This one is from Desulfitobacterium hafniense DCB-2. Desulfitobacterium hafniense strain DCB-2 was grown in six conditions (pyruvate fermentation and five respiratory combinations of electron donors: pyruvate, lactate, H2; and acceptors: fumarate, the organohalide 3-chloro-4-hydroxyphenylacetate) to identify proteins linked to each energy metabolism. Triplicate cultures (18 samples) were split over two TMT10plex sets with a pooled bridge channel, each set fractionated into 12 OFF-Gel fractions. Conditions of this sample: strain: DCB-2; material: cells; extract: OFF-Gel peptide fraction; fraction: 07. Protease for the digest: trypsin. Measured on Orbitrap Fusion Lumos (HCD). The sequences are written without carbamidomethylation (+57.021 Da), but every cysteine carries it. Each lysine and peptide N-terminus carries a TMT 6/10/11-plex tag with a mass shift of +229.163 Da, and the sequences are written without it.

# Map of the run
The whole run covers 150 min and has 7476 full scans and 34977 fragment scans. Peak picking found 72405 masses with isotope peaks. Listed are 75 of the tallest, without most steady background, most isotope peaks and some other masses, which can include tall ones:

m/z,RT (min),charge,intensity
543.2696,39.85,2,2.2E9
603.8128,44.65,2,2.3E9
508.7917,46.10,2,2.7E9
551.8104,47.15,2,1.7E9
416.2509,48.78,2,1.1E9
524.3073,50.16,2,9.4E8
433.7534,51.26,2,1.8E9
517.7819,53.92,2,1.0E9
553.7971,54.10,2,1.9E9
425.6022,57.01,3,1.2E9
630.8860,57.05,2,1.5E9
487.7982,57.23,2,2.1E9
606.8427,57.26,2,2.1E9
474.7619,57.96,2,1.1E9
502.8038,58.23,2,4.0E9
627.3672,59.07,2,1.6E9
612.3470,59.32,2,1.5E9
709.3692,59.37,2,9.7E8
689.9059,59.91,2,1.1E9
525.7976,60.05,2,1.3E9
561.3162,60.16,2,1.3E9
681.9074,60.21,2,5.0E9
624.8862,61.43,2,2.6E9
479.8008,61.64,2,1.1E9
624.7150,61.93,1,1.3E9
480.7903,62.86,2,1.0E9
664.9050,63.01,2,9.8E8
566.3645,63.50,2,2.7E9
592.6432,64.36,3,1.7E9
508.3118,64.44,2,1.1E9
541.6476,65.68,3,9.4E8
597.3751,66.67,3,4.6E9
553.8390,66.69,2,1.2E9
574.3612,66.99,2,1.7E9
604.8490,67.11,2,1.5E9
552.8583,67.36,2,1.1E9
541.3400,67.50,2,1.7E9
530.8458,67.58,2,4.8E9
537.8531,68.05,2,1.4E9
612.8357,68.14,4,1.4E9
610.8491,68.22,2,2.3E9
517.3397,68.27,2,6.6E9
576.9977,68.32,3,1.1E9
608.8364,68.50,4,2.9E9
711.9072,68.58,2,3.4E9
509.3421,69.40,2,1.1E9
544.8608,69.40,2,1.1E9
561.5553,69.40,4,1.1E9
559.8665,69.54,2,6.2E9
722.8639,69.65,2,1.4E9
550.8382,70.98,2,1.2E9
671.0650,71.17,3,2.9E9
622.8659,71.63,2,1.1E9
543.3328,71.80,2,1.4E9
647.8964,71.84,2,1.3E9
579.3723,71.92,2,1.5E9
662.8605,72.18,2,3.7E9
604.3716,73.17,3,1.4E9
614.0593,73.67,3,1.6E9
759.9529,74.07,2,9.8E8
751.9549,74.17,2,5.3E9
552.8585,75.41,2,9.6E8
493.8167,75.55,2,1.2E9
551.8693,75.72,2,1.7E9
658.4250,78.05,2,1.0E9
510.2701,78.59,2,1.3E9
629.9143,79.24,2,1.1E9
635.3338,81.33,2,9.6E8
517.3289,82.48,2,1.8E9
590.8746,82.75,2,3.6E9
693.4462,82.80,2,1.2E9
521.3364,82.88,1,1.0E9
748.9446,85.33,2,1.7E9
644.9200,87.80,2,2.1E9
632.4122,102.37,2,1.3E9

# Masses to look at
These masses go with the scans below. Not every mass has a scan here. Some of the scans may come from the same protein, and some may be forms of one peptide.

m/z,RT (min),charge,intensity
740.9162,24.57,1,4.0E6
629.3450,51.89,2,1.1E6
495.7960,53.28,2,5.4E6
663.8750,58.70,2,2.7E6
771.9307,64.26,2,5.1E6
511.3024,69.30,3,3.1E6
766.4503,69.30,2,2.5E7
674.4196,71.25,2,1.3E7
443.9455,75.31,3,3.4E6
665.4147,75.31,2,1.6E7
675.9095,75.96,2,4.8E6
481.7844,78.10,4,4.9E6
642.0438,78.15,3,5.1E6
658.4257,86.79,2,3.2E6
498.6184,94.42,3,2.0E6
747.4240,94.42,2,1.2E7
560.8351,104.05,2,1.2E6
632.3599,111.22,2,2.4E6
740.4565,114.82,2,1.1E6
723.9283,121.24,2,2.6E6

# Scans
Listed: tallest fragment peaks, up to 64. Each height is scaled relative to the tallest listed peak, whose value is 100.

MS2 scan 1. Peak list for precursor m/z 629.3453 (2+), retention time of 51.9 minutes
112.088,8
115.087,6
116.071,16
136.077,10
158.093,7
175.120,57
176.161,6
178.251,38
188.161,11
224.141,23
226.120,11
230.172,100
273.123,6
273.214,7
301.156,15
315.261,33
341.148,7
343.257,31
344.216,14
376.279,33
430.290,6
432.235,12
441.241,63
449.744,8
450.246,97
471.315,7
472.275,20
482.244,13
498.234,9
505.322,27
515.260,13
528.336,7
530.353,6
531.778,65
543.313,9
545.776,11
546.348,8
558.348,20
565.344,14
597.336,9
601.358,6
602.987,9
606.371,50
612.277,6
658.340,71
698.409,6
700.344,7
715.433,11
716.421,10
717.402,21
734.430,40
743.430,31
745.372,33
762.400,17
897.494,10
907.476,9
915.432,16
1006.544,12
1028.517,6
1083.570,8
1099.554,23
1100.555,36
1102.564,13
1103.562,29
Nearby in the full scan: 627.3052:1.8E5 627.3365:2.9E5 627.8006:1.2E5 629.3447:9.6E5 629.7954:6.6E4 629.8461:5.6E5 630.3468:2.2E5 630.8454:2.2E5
Putative peptide: LSQANPQDR
Posterior probability: 98%
Fragment annotation: {"175.12": "y(1)", "515.26": "y(4)", "700.34": "y(6)", "915.43": "y(8)", "343.26": "b(1)", "430.29": "b(2)", "558.35": "b(3)", "743.43": "b(5)", "1083.57": "b(8)", "158.09": "y(1)-NH3", "273.12": "y(2)-NH3", "498.23": "y(4)-NH3", "612.28": "y(5)-NH3", "315.26": "a(1)", "530.35": "a(3)", "715.43": "a(5)", "112.09": "immonium R-NH3", "230.17": "tag ion"}

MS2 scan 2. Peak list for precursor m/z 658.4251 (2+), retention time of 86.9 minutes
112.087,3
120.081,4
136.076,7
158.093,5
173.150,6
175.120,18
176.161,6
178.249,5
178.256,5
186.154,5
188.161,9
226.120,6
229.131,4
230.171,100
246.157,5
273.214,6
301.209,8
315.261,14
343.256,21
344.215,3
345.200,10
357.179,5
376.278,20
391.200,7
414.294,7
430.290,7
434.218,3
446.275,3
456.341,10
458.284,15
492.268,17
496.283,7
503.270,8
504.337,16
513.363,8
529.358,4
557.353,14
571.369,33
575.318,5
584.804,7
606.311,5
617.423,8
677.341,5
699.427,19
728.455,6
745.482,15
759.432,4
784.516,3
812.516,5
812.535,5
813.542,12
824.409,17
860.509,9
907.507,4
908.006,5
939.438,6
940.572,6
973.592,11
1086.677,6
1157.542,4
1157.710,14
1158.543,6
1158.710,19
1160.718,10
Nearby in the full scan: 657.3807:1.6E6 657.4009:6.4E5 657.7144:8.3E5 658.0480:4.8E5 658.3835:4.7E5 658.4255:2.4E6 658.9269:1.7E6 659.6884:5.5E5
Putative peptide: LLDQIQK
Posterior probability: 99%
Fragment annotation: {"376.28": "y(1)", "504.34": "y(2)", "617.42": "y(3)", "745.48": "y(4)", "860.51": "y(5)", "973.59": "y(6)", "343.26": "b(1)", "456.34": "b(2)", "571.37": "b(3)", "699.43": "b(4)", "812.52": "b(5)", "940.57": "b(6)", "728.46": "y(4)-NH3", "315.26": "a(1)", "784.52": "a(5)", "357.18": "int. LDQ", "230.17": "tag ion"}

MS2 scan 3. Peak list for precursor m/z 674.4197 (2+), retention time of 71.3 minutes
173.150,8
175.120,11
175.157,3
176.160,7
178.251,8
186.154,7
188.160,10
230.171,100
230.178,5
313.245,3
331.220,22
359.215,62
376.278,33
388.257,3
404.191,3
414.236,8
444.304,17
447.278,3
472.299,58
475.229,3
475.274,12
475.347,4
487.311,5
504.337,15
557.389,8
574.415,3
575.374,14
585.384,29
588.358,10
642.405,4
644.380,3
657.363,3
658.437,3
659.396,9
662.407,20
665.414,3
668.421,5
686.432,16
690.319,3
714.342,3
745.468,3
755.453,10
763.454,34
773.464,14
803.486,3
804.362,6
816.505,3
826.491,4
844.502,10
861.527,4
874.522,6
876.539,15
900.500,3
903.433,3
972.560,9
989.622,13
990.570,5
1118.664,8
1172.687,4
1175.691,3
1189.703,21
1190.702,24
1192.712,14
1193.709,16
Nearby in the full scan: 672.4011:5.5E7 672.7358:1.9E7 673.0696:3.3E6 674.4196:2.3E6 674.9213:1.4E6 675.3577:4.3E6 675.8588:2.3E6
Putative peptide: ELITSAQK
Posterior probability: 99%
Fragment annotation: {"376.28": "y(1)", "504.34": "y(2)", "575.37": "y(3)", "662.41": "y(4)", "763.45": "y(5)", "876.54": "y(6)", "989.62": "y(7)", "359.22": "b(1)", "472.30": "b(2)", "585.38": "b(3)", "686.43": "b(4)", "773.46": "b(5)", "844.50": "b(6)", "972.56": "b(7)", "487.31": "y(2)-NH3", "668.42": "b(4)-H2O", "755.45": "b(5)-H2O", "826.49": "b(6)-H2O", "331.22": "a(1)", "444.30": "a(2)", "557.39": "a(3)", "658.44": "a(4)", "745.47": "a(5)", "816.51": "a(6)", "665.41": "prec-H2O++", "230.17": "tag ion"}

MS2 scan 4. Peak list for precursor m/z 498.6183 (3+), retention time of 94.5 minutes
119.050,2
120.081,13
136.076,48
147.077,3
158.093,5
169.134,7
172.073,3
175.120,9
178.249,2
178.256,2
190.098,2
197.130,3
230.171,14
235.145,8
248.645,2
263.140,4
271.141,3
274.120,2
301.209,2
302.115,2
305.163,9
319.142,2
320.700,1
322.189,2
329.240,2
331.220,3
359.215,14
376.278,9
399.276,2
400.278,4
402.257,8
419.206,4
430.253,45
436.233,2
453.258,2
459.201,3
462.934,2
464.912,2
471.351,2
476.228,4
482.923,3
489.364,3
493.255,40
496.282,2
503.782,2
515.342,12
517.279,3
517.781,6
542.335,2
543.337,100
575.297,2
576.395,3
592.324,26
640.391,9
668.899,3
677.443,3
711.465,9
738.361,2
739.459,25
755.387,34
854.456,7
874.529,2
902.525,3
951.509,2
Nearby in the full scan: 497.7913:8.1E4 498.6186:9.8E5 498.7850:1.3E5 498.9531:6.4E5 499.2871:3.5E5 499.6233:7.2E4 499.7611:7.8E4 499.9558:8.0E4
Putative peptide: EALPVYVGNFR
Posterior probability: 99%
Fragment annotation: {"175.12": "y(1)", "322.19": "y(2)", "436.23": "y(3)", "493.26": "y(4)", "592.32": "y(5)", "755.39": "y(6)", "854.46": "y(7)", "951.51": "y(8)", "359.22": "b(1)", "430.25": "b(2)", "543.34": "b(3)", "640.39": "b(4)", "739.46": "b(5)", "902.53": "b(6)", "158.09": "y(1)-NH3", "305.16": "y(2)-NH3", "419.21": "y(3)-NH3", "476.23": "y(4)-NH3", "575.30": "y(5)-NH3", "738.36": "y(6)-NH3", "331.22": "a(1)", "402.26": "a(2)", "515.34": "a(3)", "711.47": "a(5)", "874.53": "a(6)", "169.13": "int. PV-CO", "172.07": "int. GN", "197.13": "int. PV", "235.15": "int. VY-CO", "263.14": "int. VY", "271.14": "int. VGN", "319.14": "int. GNF", "120.08": "immonium F", "136.08": "immonium Y", "230.17": "tag ion"}

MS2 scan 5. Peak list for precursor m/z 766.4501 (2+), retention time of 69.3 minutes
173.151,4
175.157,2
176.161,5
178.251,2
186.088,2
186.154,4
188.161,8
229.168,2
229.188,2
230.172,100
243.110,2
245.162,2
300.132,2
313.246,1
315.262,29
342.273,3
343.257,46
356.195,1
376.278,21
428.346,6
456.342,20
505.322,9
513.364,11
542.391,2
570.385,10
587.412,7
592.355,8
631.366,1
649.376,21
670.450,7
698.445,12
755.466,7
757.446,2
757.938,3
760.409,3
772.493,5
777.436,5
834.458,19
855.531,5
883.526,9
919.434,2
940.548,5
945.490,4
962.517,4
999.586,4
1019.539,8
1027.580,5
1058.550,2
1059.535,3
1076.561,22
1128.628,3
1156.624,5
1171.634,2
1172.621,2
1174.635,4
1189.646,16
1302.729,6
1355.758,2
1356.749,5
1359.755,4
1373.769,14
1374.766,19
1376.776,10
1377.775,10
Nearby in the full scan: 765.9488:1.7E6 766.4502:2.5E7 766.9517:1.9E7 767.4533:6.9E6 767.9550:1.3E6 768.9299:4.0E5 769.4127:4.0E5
Putative peptide: LLGGQGQGSEK
Posterior probability: 99%
Fragment annotation: {"376.28": "y(1)", "505.32": "y(2)", "592.36": "y(3)", "649.38": "y(4)", "777.44": "y(5)", "834.46": "y(6)", "962.52": "y(7)", "1019.54": "y(8)", "1076.56": "y(9)", "1189.65": "y(10)", "343.26": "b(1)", "456.34": "b(2)", "513.36": "b(3)", "570.39": "b(4)", "698.45": "b(5)", "755.47": "b(6)", "883.53": "b(7)", "940.55": "b(8)", "1027.58": "b(9)", "1156.62": "b(10)", "631.37": "y(4)-H2O", "760.41": "y(5)-NH3", "945.49": "y(7)-NH3", "1058.55": "y(9)-H2O", "1059.54": "y(9)-NH3", "1171.63": "y(10)-H2O", "1172.62": "y(10)-NH3", "315.26": "a(1)", "428.35": "a(2)", "542.39": "a(4)", "670.45": "a(5)", "855.53": "a(7)", "999.59": "a(9)", "1128.63": "a(10)", "757.45": "prec-H2O++", "757.94": "prec-NH3++", "186.09": "int. GQ", "243.11": "int. GGQ", "300.13": "int. GGQG", "356.20": "int. LGGQ", "230.17": "tag ion"}

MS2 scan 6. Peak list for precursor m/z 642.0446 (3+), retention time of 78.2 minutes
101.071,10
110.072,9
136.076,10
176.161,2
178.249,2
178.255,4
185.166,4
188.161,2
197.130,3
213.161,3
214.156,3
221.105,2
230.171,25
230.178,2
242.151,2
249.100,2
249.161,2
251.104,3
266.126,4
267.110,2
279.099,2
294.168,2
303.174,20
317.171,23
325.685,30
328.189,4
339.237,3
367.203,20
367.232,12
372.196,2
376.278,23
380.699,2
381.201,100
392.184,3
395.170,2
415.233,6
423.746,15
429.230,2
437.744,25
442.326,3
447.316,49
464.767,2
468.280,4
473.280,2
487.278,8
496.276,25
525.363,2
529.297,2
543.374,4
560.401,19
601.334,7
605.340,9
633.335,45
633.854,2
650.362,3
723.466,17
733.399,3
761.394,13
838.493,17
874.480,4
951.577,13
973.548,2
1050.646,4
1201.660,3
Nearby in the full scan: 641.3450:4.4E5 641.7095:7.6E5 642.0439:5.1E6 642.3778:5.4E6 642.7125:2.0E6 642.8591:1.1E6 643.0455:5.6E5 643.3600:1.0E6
Putative peptide: HEHQIVLDYIAK
Posterior probability: 99%
Fragment annotation: {"376.28": "y(1)", "447.32": "y(2)", "560.40": "y(3)", "723.47": "y(4)", "838.49": "y(5)", "951.58": "y(6)", "1050.65": "y(7)", "367.23": "b(1)", "496.28": "b(2)", "633.34": "b(3)", "317.17": "b(3)++", "761.39": "b(4)", "381.20": "b(4)++", "874.48": "b(5)", "437.74": "b(5)++", "973.55": "b(6)", "487.28": "b(6)++", "1201.66": "b(8)", "601.33": "b(8)++", "543.37": "y(3)-NH3", "372.20": "b(4)-H2O++", "429.23": "b(5)-NH3++", "339.24": "a(1)", "468.28": "a(2)", "605.34": "a(3)", "733.40": "a(4)", "185.17": "int. IV-CO", "213.16": "int. IV", "214.16": "int. QI-CO", "242.15": "int. QI", "249.10": "int. EH-H2O", "251.10": "int. DY-CO", "266.13": "int. HQ", "267.11": "int. EH", "279.10": "int. DY", "328.19": "int. VLD", "392.18": "int. LDY", "395.17": "int. EHQ", "101.07": "immonium Q", "110.07": "immonium H", "136.08": "immonium Y", "230.17": "tag ion"}

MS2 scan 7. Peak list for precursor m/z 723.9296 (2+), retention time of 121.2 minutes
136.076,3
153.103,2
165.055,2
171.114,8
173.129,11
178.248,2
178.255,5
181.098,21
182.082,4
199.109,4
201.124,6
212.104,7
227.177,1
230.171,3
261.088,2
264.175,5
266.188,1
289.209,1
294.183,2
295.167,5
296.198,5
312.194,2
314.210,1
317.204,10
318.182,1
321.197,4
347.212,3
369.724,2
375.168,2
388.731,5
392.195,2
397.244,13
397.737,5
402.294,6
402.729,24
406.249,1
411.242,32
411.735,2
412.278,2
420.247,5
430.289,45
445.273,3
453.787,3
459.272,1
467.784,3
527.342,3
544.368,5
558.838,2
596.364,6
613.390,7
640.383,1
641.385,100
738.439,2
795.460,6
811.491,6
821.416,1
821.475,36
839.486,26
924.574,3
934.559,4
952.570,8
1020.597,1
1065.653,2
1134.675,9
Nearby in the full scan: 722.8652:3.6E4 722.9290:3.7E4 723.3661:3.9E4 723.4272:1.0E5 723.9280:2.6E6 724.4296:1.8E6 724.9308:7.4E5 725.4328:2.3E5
Putative peptide: SLPNPTILSLY
Posterior probability: 99%
Fragment annotation: {"182.08": "y(1)", "295.17": "y(2)", "317.20": "b(1)", "430.29": "b(2)", "527.34": "b(3)", "641.39": "b(4)", "738.44": "b(5)", "839.49": "b(6)", "952.57": "b(7)", "1065.65": "b(8)", "412.28": "b(2)-H2O", "821.48": "b(6)-H2O", "934.56": "b(7)-H2O", "1134.68": "b(9)-H2O", "289.21": "a(1)", "402.29": "a(2)", "613.39": "a(4)", "811.49": "a(6)", "924.57": "a(7)", "171.11": "int. PT-CO", "173.13": "int. LS-CO", "181.10": "int. PT-H2O", "199.11": "int. PT", "201.12": "int. LS", "212.10": "int. PN", "227.18": "int. IL", "294.18": "int. PTI-H2O", "296.20": "int. ILS-H2O", "312.19": "int. PTI", "314.21": "int. ILS", "136.08": "immonium Y", "230.17": "tag ion"}

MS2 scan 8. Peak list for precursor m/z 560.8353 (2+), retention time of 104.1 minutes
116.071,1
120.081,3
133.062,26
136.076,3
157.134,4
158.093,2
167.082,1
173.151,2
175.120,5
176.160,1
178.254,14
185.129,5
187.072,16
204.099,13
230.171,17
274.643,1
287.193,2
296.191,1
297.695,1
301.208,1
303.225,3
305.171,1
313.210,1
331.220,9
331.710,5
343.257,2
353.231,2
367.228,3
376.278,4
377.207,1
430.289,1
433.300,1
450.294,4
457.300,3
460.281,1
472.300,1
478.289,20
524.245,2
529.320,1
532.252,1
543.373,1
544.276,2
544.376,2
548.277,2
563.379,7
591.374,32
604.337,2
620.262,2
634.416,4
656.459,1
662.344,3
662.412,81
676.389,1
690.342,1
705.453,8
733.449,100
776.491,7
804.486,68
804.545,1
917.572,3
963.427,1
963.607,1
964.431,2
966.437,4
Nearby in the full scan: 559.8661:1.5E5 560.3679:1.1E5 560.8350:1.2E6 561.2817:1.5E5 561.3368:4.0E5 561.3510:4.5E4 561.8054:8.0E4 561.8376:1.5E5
Putative peptide: TFLAAAIAN
Posterior probability: 99%
Fragment annotation: {"133.06": "y(1)", "204.10": "y(2)", "331.22": "b(1)", "478.29": "b(2)", "591.37": "b(3)", "662.41": "b(4)", "733.45": "b(5)", "804.49": "b(6)", "917.57": "b(7)", "187.07": "y(2)-NH3", "460.28": "b(2)-H2O", "303.23": "a(1)", "450.29": "a(2)", "563.38": "a(3)", "634.42": "a(4)", "705.45": "a(5)", "776.49": "a(6)", "157.13": "int. LA-CO", "185.13": "int. LA", "120.08": "immonium F", "230.17": "tag ion"}

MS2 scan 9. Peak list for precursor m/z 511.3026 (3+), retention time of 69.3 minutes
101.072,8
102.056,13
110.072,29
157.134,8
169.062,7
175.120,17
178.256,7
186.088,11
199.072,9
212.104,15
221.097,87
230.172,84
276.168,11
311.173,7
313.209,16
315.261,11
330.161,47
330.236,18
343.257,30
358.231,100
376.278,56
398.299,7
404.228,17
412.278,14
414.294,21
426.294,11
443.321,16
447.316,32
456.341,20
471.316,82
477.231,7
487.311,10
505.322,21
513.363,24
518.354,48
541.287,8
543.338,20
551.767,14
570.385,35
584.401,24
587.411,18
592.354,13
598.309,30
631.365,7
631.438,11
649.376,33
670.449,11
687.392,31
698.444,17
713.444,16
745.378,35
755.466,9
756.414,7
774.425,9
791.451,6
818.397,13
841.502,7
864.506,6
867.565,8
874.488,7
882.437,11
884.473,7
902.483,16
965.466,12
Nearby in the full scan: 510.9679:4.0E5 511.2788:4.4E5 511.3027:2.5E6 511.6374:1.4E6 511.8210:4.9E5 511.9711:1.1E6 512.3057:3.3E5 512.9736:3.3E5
The same neutral mass as scan 5, in a different charge state and at about the same time. Shared peaks include that scan's b(3), b(4), b(5), b(6), y(1), y(2), y(3) and y(4).
Putative peptide: LLGGQGQGSEK
Posterior probability: 99%
Fragment annotation: {"376.28": "y(1)", "505.32": "y(2)", "592.35": "y(3)", "649.38": "y(4)", "343.26": "b(1)", "456.34": "b(2)", "513.36": "b(3)", "570.39": "b(4)", "698.44": "b(5)", "755.47": "b(6)", "487.31": "y(2)-H2O", "631.37": "y(4)-H2O", "315.26": "a(1)", "670.45": "a(5)", "101.07": "immonium Q", "102.06": "immonium E", "230.17": "tag ion"}

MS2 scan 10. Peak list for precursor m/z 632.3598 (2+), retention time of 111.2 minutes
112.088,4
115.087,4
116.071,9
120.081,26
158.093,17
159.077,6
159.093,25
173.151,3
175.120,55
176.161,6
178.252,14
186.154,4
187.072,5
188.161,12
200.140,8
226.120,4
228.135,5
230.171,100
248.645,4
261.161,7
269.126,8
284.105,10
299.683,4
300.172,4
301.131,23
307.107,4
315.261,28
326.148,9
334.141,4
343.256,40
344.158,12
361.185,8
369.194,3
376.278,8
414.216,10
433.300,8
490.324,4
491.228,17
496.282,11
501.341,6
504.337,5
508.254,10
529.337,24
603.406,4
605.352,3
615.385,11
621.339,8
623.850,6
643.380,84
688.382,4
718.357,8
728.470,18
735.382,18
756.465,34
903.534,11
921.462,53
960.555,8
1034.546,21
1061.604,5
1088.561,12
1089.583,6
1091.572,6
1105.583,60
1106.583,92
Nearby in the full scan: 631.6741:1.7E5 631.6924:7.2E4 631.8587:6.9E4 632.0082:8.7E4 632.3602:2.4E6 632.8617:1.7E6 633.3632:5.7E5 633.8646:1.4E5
Putative peptide: LWNIFGER
Posterior probability: 99%
Fragment annotation: {"175.12": "y(1)", "361.19": "y(3)", "508.25": "y(4)", "621.34": "y(5)", "735.38": "y(6)", "921.46": "y(7)", "343.26": "b(1)", "529.34": "b(2)", "643.38": "b(3)", "756.47": "b(4)", "903.53": "b(5)", "960.56": "b(6)", "158.09": "y(1)-NH3", "344.16": "y(3)-NH3", "491.23": "y(4)-NH3", "718.36": "y(6)-NH3", "315.26": "a(1)", "501.34": "a(2)", "615.39": "a(3)", "728.47": "a(4)", "623.85": "prec-NH3++", "159.08": "int. GE-CO", "187.07": "int. GE", "200.14": "int. NI-CO", "228.14": "int. NI", "261.16": "int. IF", "301.13": "int. WN", "334.14": "int. FGE", "414.22": "int. WNI", "112.09": "immonium R-NH3", "120.08": "immonium F", "159.09": "immonium W", "230.17": "tag ion"}

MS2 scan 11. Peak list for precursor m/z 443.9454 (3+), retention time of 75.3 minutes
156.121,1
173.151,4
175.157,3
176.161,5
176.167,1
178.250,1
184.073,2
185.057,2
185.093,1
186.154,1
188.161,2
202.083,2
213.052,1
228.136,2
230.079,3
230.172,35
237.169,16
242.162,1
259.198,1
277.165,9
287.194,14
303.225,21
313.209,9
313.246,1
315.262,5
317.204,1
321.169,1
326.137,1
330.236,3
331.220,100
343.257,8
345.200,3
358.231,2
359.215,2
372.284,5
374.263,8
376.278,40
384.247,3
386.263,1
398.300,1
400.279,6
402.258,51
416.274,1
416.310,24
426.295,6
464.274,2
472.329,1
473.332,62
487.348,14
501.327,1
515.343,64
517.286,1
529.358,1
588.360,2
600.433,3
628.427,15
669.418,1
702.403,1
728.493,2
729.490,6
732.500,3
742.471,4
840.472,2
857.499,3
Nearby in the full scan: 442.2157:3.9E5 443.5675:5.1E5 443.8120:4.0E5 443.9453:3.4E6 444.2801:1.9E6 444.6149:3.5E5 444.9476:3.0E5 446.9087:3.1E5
Putative peptide: TALLNDPK
Posterior probability: 99%
Fragment annotation: {"376.28": "y(1)", "473.33": "y(2)", "237.17": "y(2)++", "588.36": "y(3)", "702.40": "y(4)", "331.22": "b(1)", "402.26": "b(2)", "515.34": "b(3)", "628.43": "b(4)", "742.47": "b(5)", "857.50": "b(6)", "384.25": "b(2)-H2O", "840.47": "b(6)-NH3", "303.23": "a(1)", "374.26": "a(2)", "487.35": "a(3)", "600.43": "a(4)", "202.08": "int. ND-CO", "228.14": "int. LN", "230.08": "int. ND", "230.17": "tag ion"}

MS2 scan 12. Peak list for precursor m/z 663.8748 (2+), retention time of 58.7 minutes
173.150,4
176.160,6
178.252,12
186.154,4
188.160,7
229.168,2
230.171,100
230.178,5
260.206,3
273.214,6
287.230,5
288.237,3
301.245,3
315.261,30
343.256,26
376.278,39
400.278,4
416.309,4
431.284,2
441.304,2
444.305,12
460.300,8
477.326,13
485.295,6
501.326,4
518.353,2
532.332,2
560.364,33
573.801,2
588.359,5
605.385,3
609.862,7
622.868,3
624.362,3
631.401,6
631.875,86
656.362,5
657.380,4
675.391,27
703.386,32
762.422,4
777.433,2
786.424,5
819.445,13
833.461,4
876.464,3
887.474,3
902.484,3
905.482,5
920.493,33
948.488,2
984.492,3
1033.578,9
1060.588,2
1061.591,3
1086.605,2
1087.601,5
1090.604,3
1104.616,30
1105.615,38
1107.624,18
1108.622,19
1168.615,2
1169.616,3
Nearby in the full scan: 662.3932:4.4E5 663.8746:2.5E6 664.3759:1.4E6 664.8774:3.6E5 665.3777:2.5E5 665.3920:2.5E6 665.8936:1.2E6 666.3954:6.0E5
Putative peptide: ITGSDM(ox)TK
Posterior probability: 99%
Fragment annotation: {"376.28": "y(1)", "477.33": "y(2)", "624.36": "y(3)", "984.49": "y(7)", "343.26": "b(1)", "444.31": "b(2)", "501.33": "b(3)", "588.36": "b(4)", "703.39": "b(5)", "460.30": "y(2)-NH3", "762.42": "y(5)-CH4SO", "819.45": "y(6)-CH4SO", "920.49": "y(7)-CH4SO", "786.42": "b(6)-CH4SO", "887.47": "b(7)-CH4SO", "315.26": "a(1)", "416.31": "a(2)", "560.36": "a(4)", "675.39": "a(5)", "631.88": "prec-CH4SO++", "230.17": "tag ion"}

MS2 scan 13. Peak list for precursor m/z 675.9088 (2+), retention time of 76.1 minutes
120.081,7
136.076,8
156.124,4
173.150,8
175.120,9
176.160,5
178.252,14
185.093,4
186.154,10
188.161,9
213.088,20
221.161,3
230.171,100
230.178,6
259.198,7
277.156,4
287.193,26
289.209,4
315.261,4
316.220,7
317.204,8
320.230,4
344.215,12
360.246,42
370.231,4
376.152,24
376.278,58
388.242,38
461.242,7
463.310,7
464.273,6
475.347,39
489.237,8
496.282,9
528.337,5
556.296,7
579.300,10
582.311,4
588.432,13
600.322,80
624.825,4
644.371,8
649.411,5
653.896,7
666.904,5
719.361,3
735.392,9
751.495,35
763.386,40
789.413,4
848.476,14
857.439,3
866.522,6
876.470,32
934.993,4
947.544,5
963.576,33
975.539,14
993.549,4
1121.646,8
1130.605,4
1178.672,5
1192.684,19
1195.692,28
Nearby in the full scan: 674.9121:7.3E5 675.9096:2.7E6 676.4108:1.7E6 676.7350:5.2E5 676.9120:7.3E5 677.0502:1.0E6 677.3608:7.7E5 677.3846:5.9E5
Putative peptide: GTPDYIVK
Posterior probability: 99%
Fragment annotation: {"376.28": "y(1)", "475.35": "y(2)", "588.43": "y(3)", "751.50": "y(4)", "866.52": "y(5)", "963.58": "y(6)", "287.19": "b(1)", "388.24": "b(2)", "600.32": "b(4)", "763.39": "b(5)", "876.47": "b(6)", "975.54": "b(7)", "370.23": "b(2)-H2O", "582.31": "b(4)-H2O", "259.20": "a(1)", "360.25": "a(2)", "735.39": "a(5)", "848.48": "a(6)", "947.54": "a(7)", "666.90": "prec-H2O++", "185.09": "int. PD-CO", "213.09": "int. PD", "277.16": "int. YI", "376.15": "int. PDY", "489.24": "int. PDYI", "136.08": "immonium Y", "230.17": "tag ion"}

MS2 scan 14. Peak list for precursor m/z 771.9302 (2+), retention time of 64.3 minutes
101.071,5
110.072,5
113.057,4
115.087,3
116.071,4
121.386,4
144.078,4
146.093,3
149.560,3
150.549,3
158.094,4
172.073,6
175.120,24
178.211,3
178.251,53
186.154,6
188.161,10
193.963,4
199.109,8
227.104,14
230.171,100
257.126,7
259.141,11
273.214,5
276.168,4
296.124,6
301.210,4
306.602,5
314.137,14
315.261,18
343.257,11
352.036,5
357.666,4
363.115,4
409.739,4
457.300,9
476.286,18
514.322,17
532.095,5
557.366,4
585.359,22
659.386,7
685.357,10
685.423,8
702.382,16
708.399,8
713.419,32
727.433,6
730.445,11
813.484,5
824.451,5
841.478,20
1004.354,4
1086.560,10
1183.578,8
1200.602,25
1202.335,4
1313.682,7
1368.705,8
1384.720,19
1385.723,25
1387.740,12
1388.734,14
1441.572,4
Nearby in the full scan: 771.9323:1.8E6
Putative peptide: INGAQQPESLTR
Posterior probability: 99%
Fragment annotation: {"175.12": "y(1)", "276.17": "y(2)", "476.29": "y(4)", "702.38": "y(6)", "1086.56": "y(10)", "1200.60": "y(11)", "343.26": "b(1)", "457.30": "b(2)", "514.32": "b(3)", "585.36": "b(4)", "713.42": "b(5)", "841.48": "b(6)", "158.09": "y(1)-NH3", "259.14": "y(2)-NH3", "685.36": "y(6)-NH3", "1183.58": "y(11)-NH3", "824.45": "b(6)-NH3", "315.26": "a(1)", "557.37": "a(4)", "685.42": "a(5)", "813.48": "a(6)", "257.13": "int. GAQ", "296.12": "int. PES-H2O", "314.14": "int. PES", "101.07": "immonium Q", "230.17": "tag ion"}

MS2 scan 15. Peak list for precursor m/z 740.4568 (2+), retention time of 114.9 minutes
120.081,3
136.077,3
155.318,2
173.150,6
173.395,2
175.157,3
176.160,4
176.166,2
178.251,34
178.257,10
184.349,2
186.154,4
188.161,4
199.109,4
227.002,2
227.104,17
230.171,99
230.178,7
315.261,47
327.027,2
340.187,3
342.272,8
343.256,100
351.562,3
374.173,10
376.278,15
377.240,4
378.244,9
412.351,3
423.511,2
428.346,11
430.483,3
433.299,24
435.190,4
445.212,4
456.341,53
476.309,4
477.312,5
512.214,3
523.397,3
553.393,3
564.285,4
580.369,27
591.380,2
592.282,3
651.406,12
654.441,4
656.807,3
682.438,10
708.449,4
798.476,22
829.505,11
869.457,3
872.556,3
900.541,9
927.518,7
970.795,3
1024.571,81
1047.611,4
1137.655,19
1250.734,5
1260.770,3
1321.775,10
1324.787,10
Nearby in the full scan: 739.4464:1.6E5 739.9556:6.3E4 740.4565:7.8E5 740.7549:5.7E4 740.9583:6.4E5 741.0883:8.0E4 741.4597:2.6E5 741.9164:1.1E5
Putative peptide: LLPEFAFGK
Posterior probability: 99%
Fragment annotation: {"376.28": "y(1)", "433.30": "y(2)", "580.37": "y(3)", "651.41": "y(4)", "798.48": "y(5)", "927.52": "y(6)", "1024.57": "y(7)", "1137.66": "y(8)", "343.26": "b(1)", "456.34": "b(2)", "553.39": "b(3)", "682.44": "b(4)", "829.51": "b(5)", "900.54": "b(6)", "1047.61": "b(7)", "315.26": "a(1)", "428.35": "a(2)", "654.44": "a(4)", "199.11": "int. PE-CO", "227.10": "int. PE", "340.19": "int. LPE", "374.17": "int. PEF", "445.21": "int. PEFA", "592.28": "int. PEFAF", "120.08": "immonium F", "230.17": "tag ion"}

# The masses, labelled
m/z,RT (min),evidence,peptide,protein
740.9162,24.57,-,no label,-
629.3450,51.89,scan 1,LSQANPQDR,IstB domain protein ATP-binding protein (B8FX90)
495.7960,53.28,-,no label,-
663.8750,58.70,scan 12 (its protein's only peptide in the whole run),ITGSDM(ox)TK,DNA-binding ferritin-like protein (Dps family) (B8FPR3) (rests on one peptide)
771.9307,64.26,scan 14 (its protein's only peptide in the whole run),INGAQQPESLTR,Uncharacterized protein (B8FTW7) (rests on one peptide)
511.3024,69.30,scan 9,LLGGQGQGSEK,Flagellar motor switch protein FliM (B8FTQ9)
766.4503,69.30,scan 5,LLGGQGQGSEK,Flagellar motor switch protein FliM (B8FTQ9)
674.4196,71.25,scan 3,ELITSAQK,phospholipase D (B8FYT7)
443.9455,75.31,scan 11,TALLNDPK,isochorismate synthase (B8FTY7)
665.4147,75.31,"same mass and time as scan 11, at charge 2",TALLNDPK,isochorismate synthase (B8FTY7)
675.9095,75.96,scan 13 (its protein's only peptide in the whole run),GTPDYIVK,Uncharacterized protein (B8FV43) (rests on one peptide)
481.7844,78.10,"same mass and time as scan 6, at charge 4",HEHQIVLDYIAK,isochorismate synthase (B8FTY7)
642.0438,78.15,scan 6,HEHQIVLDYIAK,isochorismate synthase (B8FTY7)
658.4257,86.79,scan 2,LLDQIQK,phospholipase D (B8FYT7)
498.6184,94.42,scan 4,EALPVYVGNFR,Flagellar motor switch protein FliM (B8FTQ9)
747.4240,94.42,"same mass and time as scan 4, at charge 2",EALPVYVGNFR,Flagellar motor switch protein FliM (B8FTQ9)
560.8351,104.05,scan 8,TFLAAAIAN,IstB domain protein ATP-binding protein (B8FX90)
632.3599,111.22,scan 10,LWNIFGER,Phosphodiester glycosidase domain-containing protein (B8FX84)
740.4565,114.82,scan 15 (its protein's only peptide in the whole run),LLPEFAFGK,Prokaryotic membrane lipoprotein lipid attachment site profile (B8G1F8) (rests on one peptide)
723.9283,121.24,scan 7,SLPNPTILSLY,Flagellar motor switch protein FliM (B8FTQ9)

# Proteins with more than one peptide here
- Scans 1 and 8: 2 peptides of IstB domain protein ATP-binding protein (Dhaf_2785, B8FX90). These scans cover residues 91-99 and 139-147 of its 275 residues.
- Scans 2 and 3: 2 peptides of phospholipase D (Dhaf_2987, B8FYT7). These scans cover residues 56-63 and 210-216 of its 349 residues.
- Scans 4, 5, 7 and 9: 3 peptides of Flagellar motor switch protein FliM (Dhaf_4143, B8FTQ9). These scans cover residues 96-106, 131-141 and 292-302 of its 331 residues.
- Scans 6 and 11: 2 peptides of isochorismate synthase (Dhaf_0469, B8FTY7). These scans cover residues 229-236 and 239-250 of its 386 residues.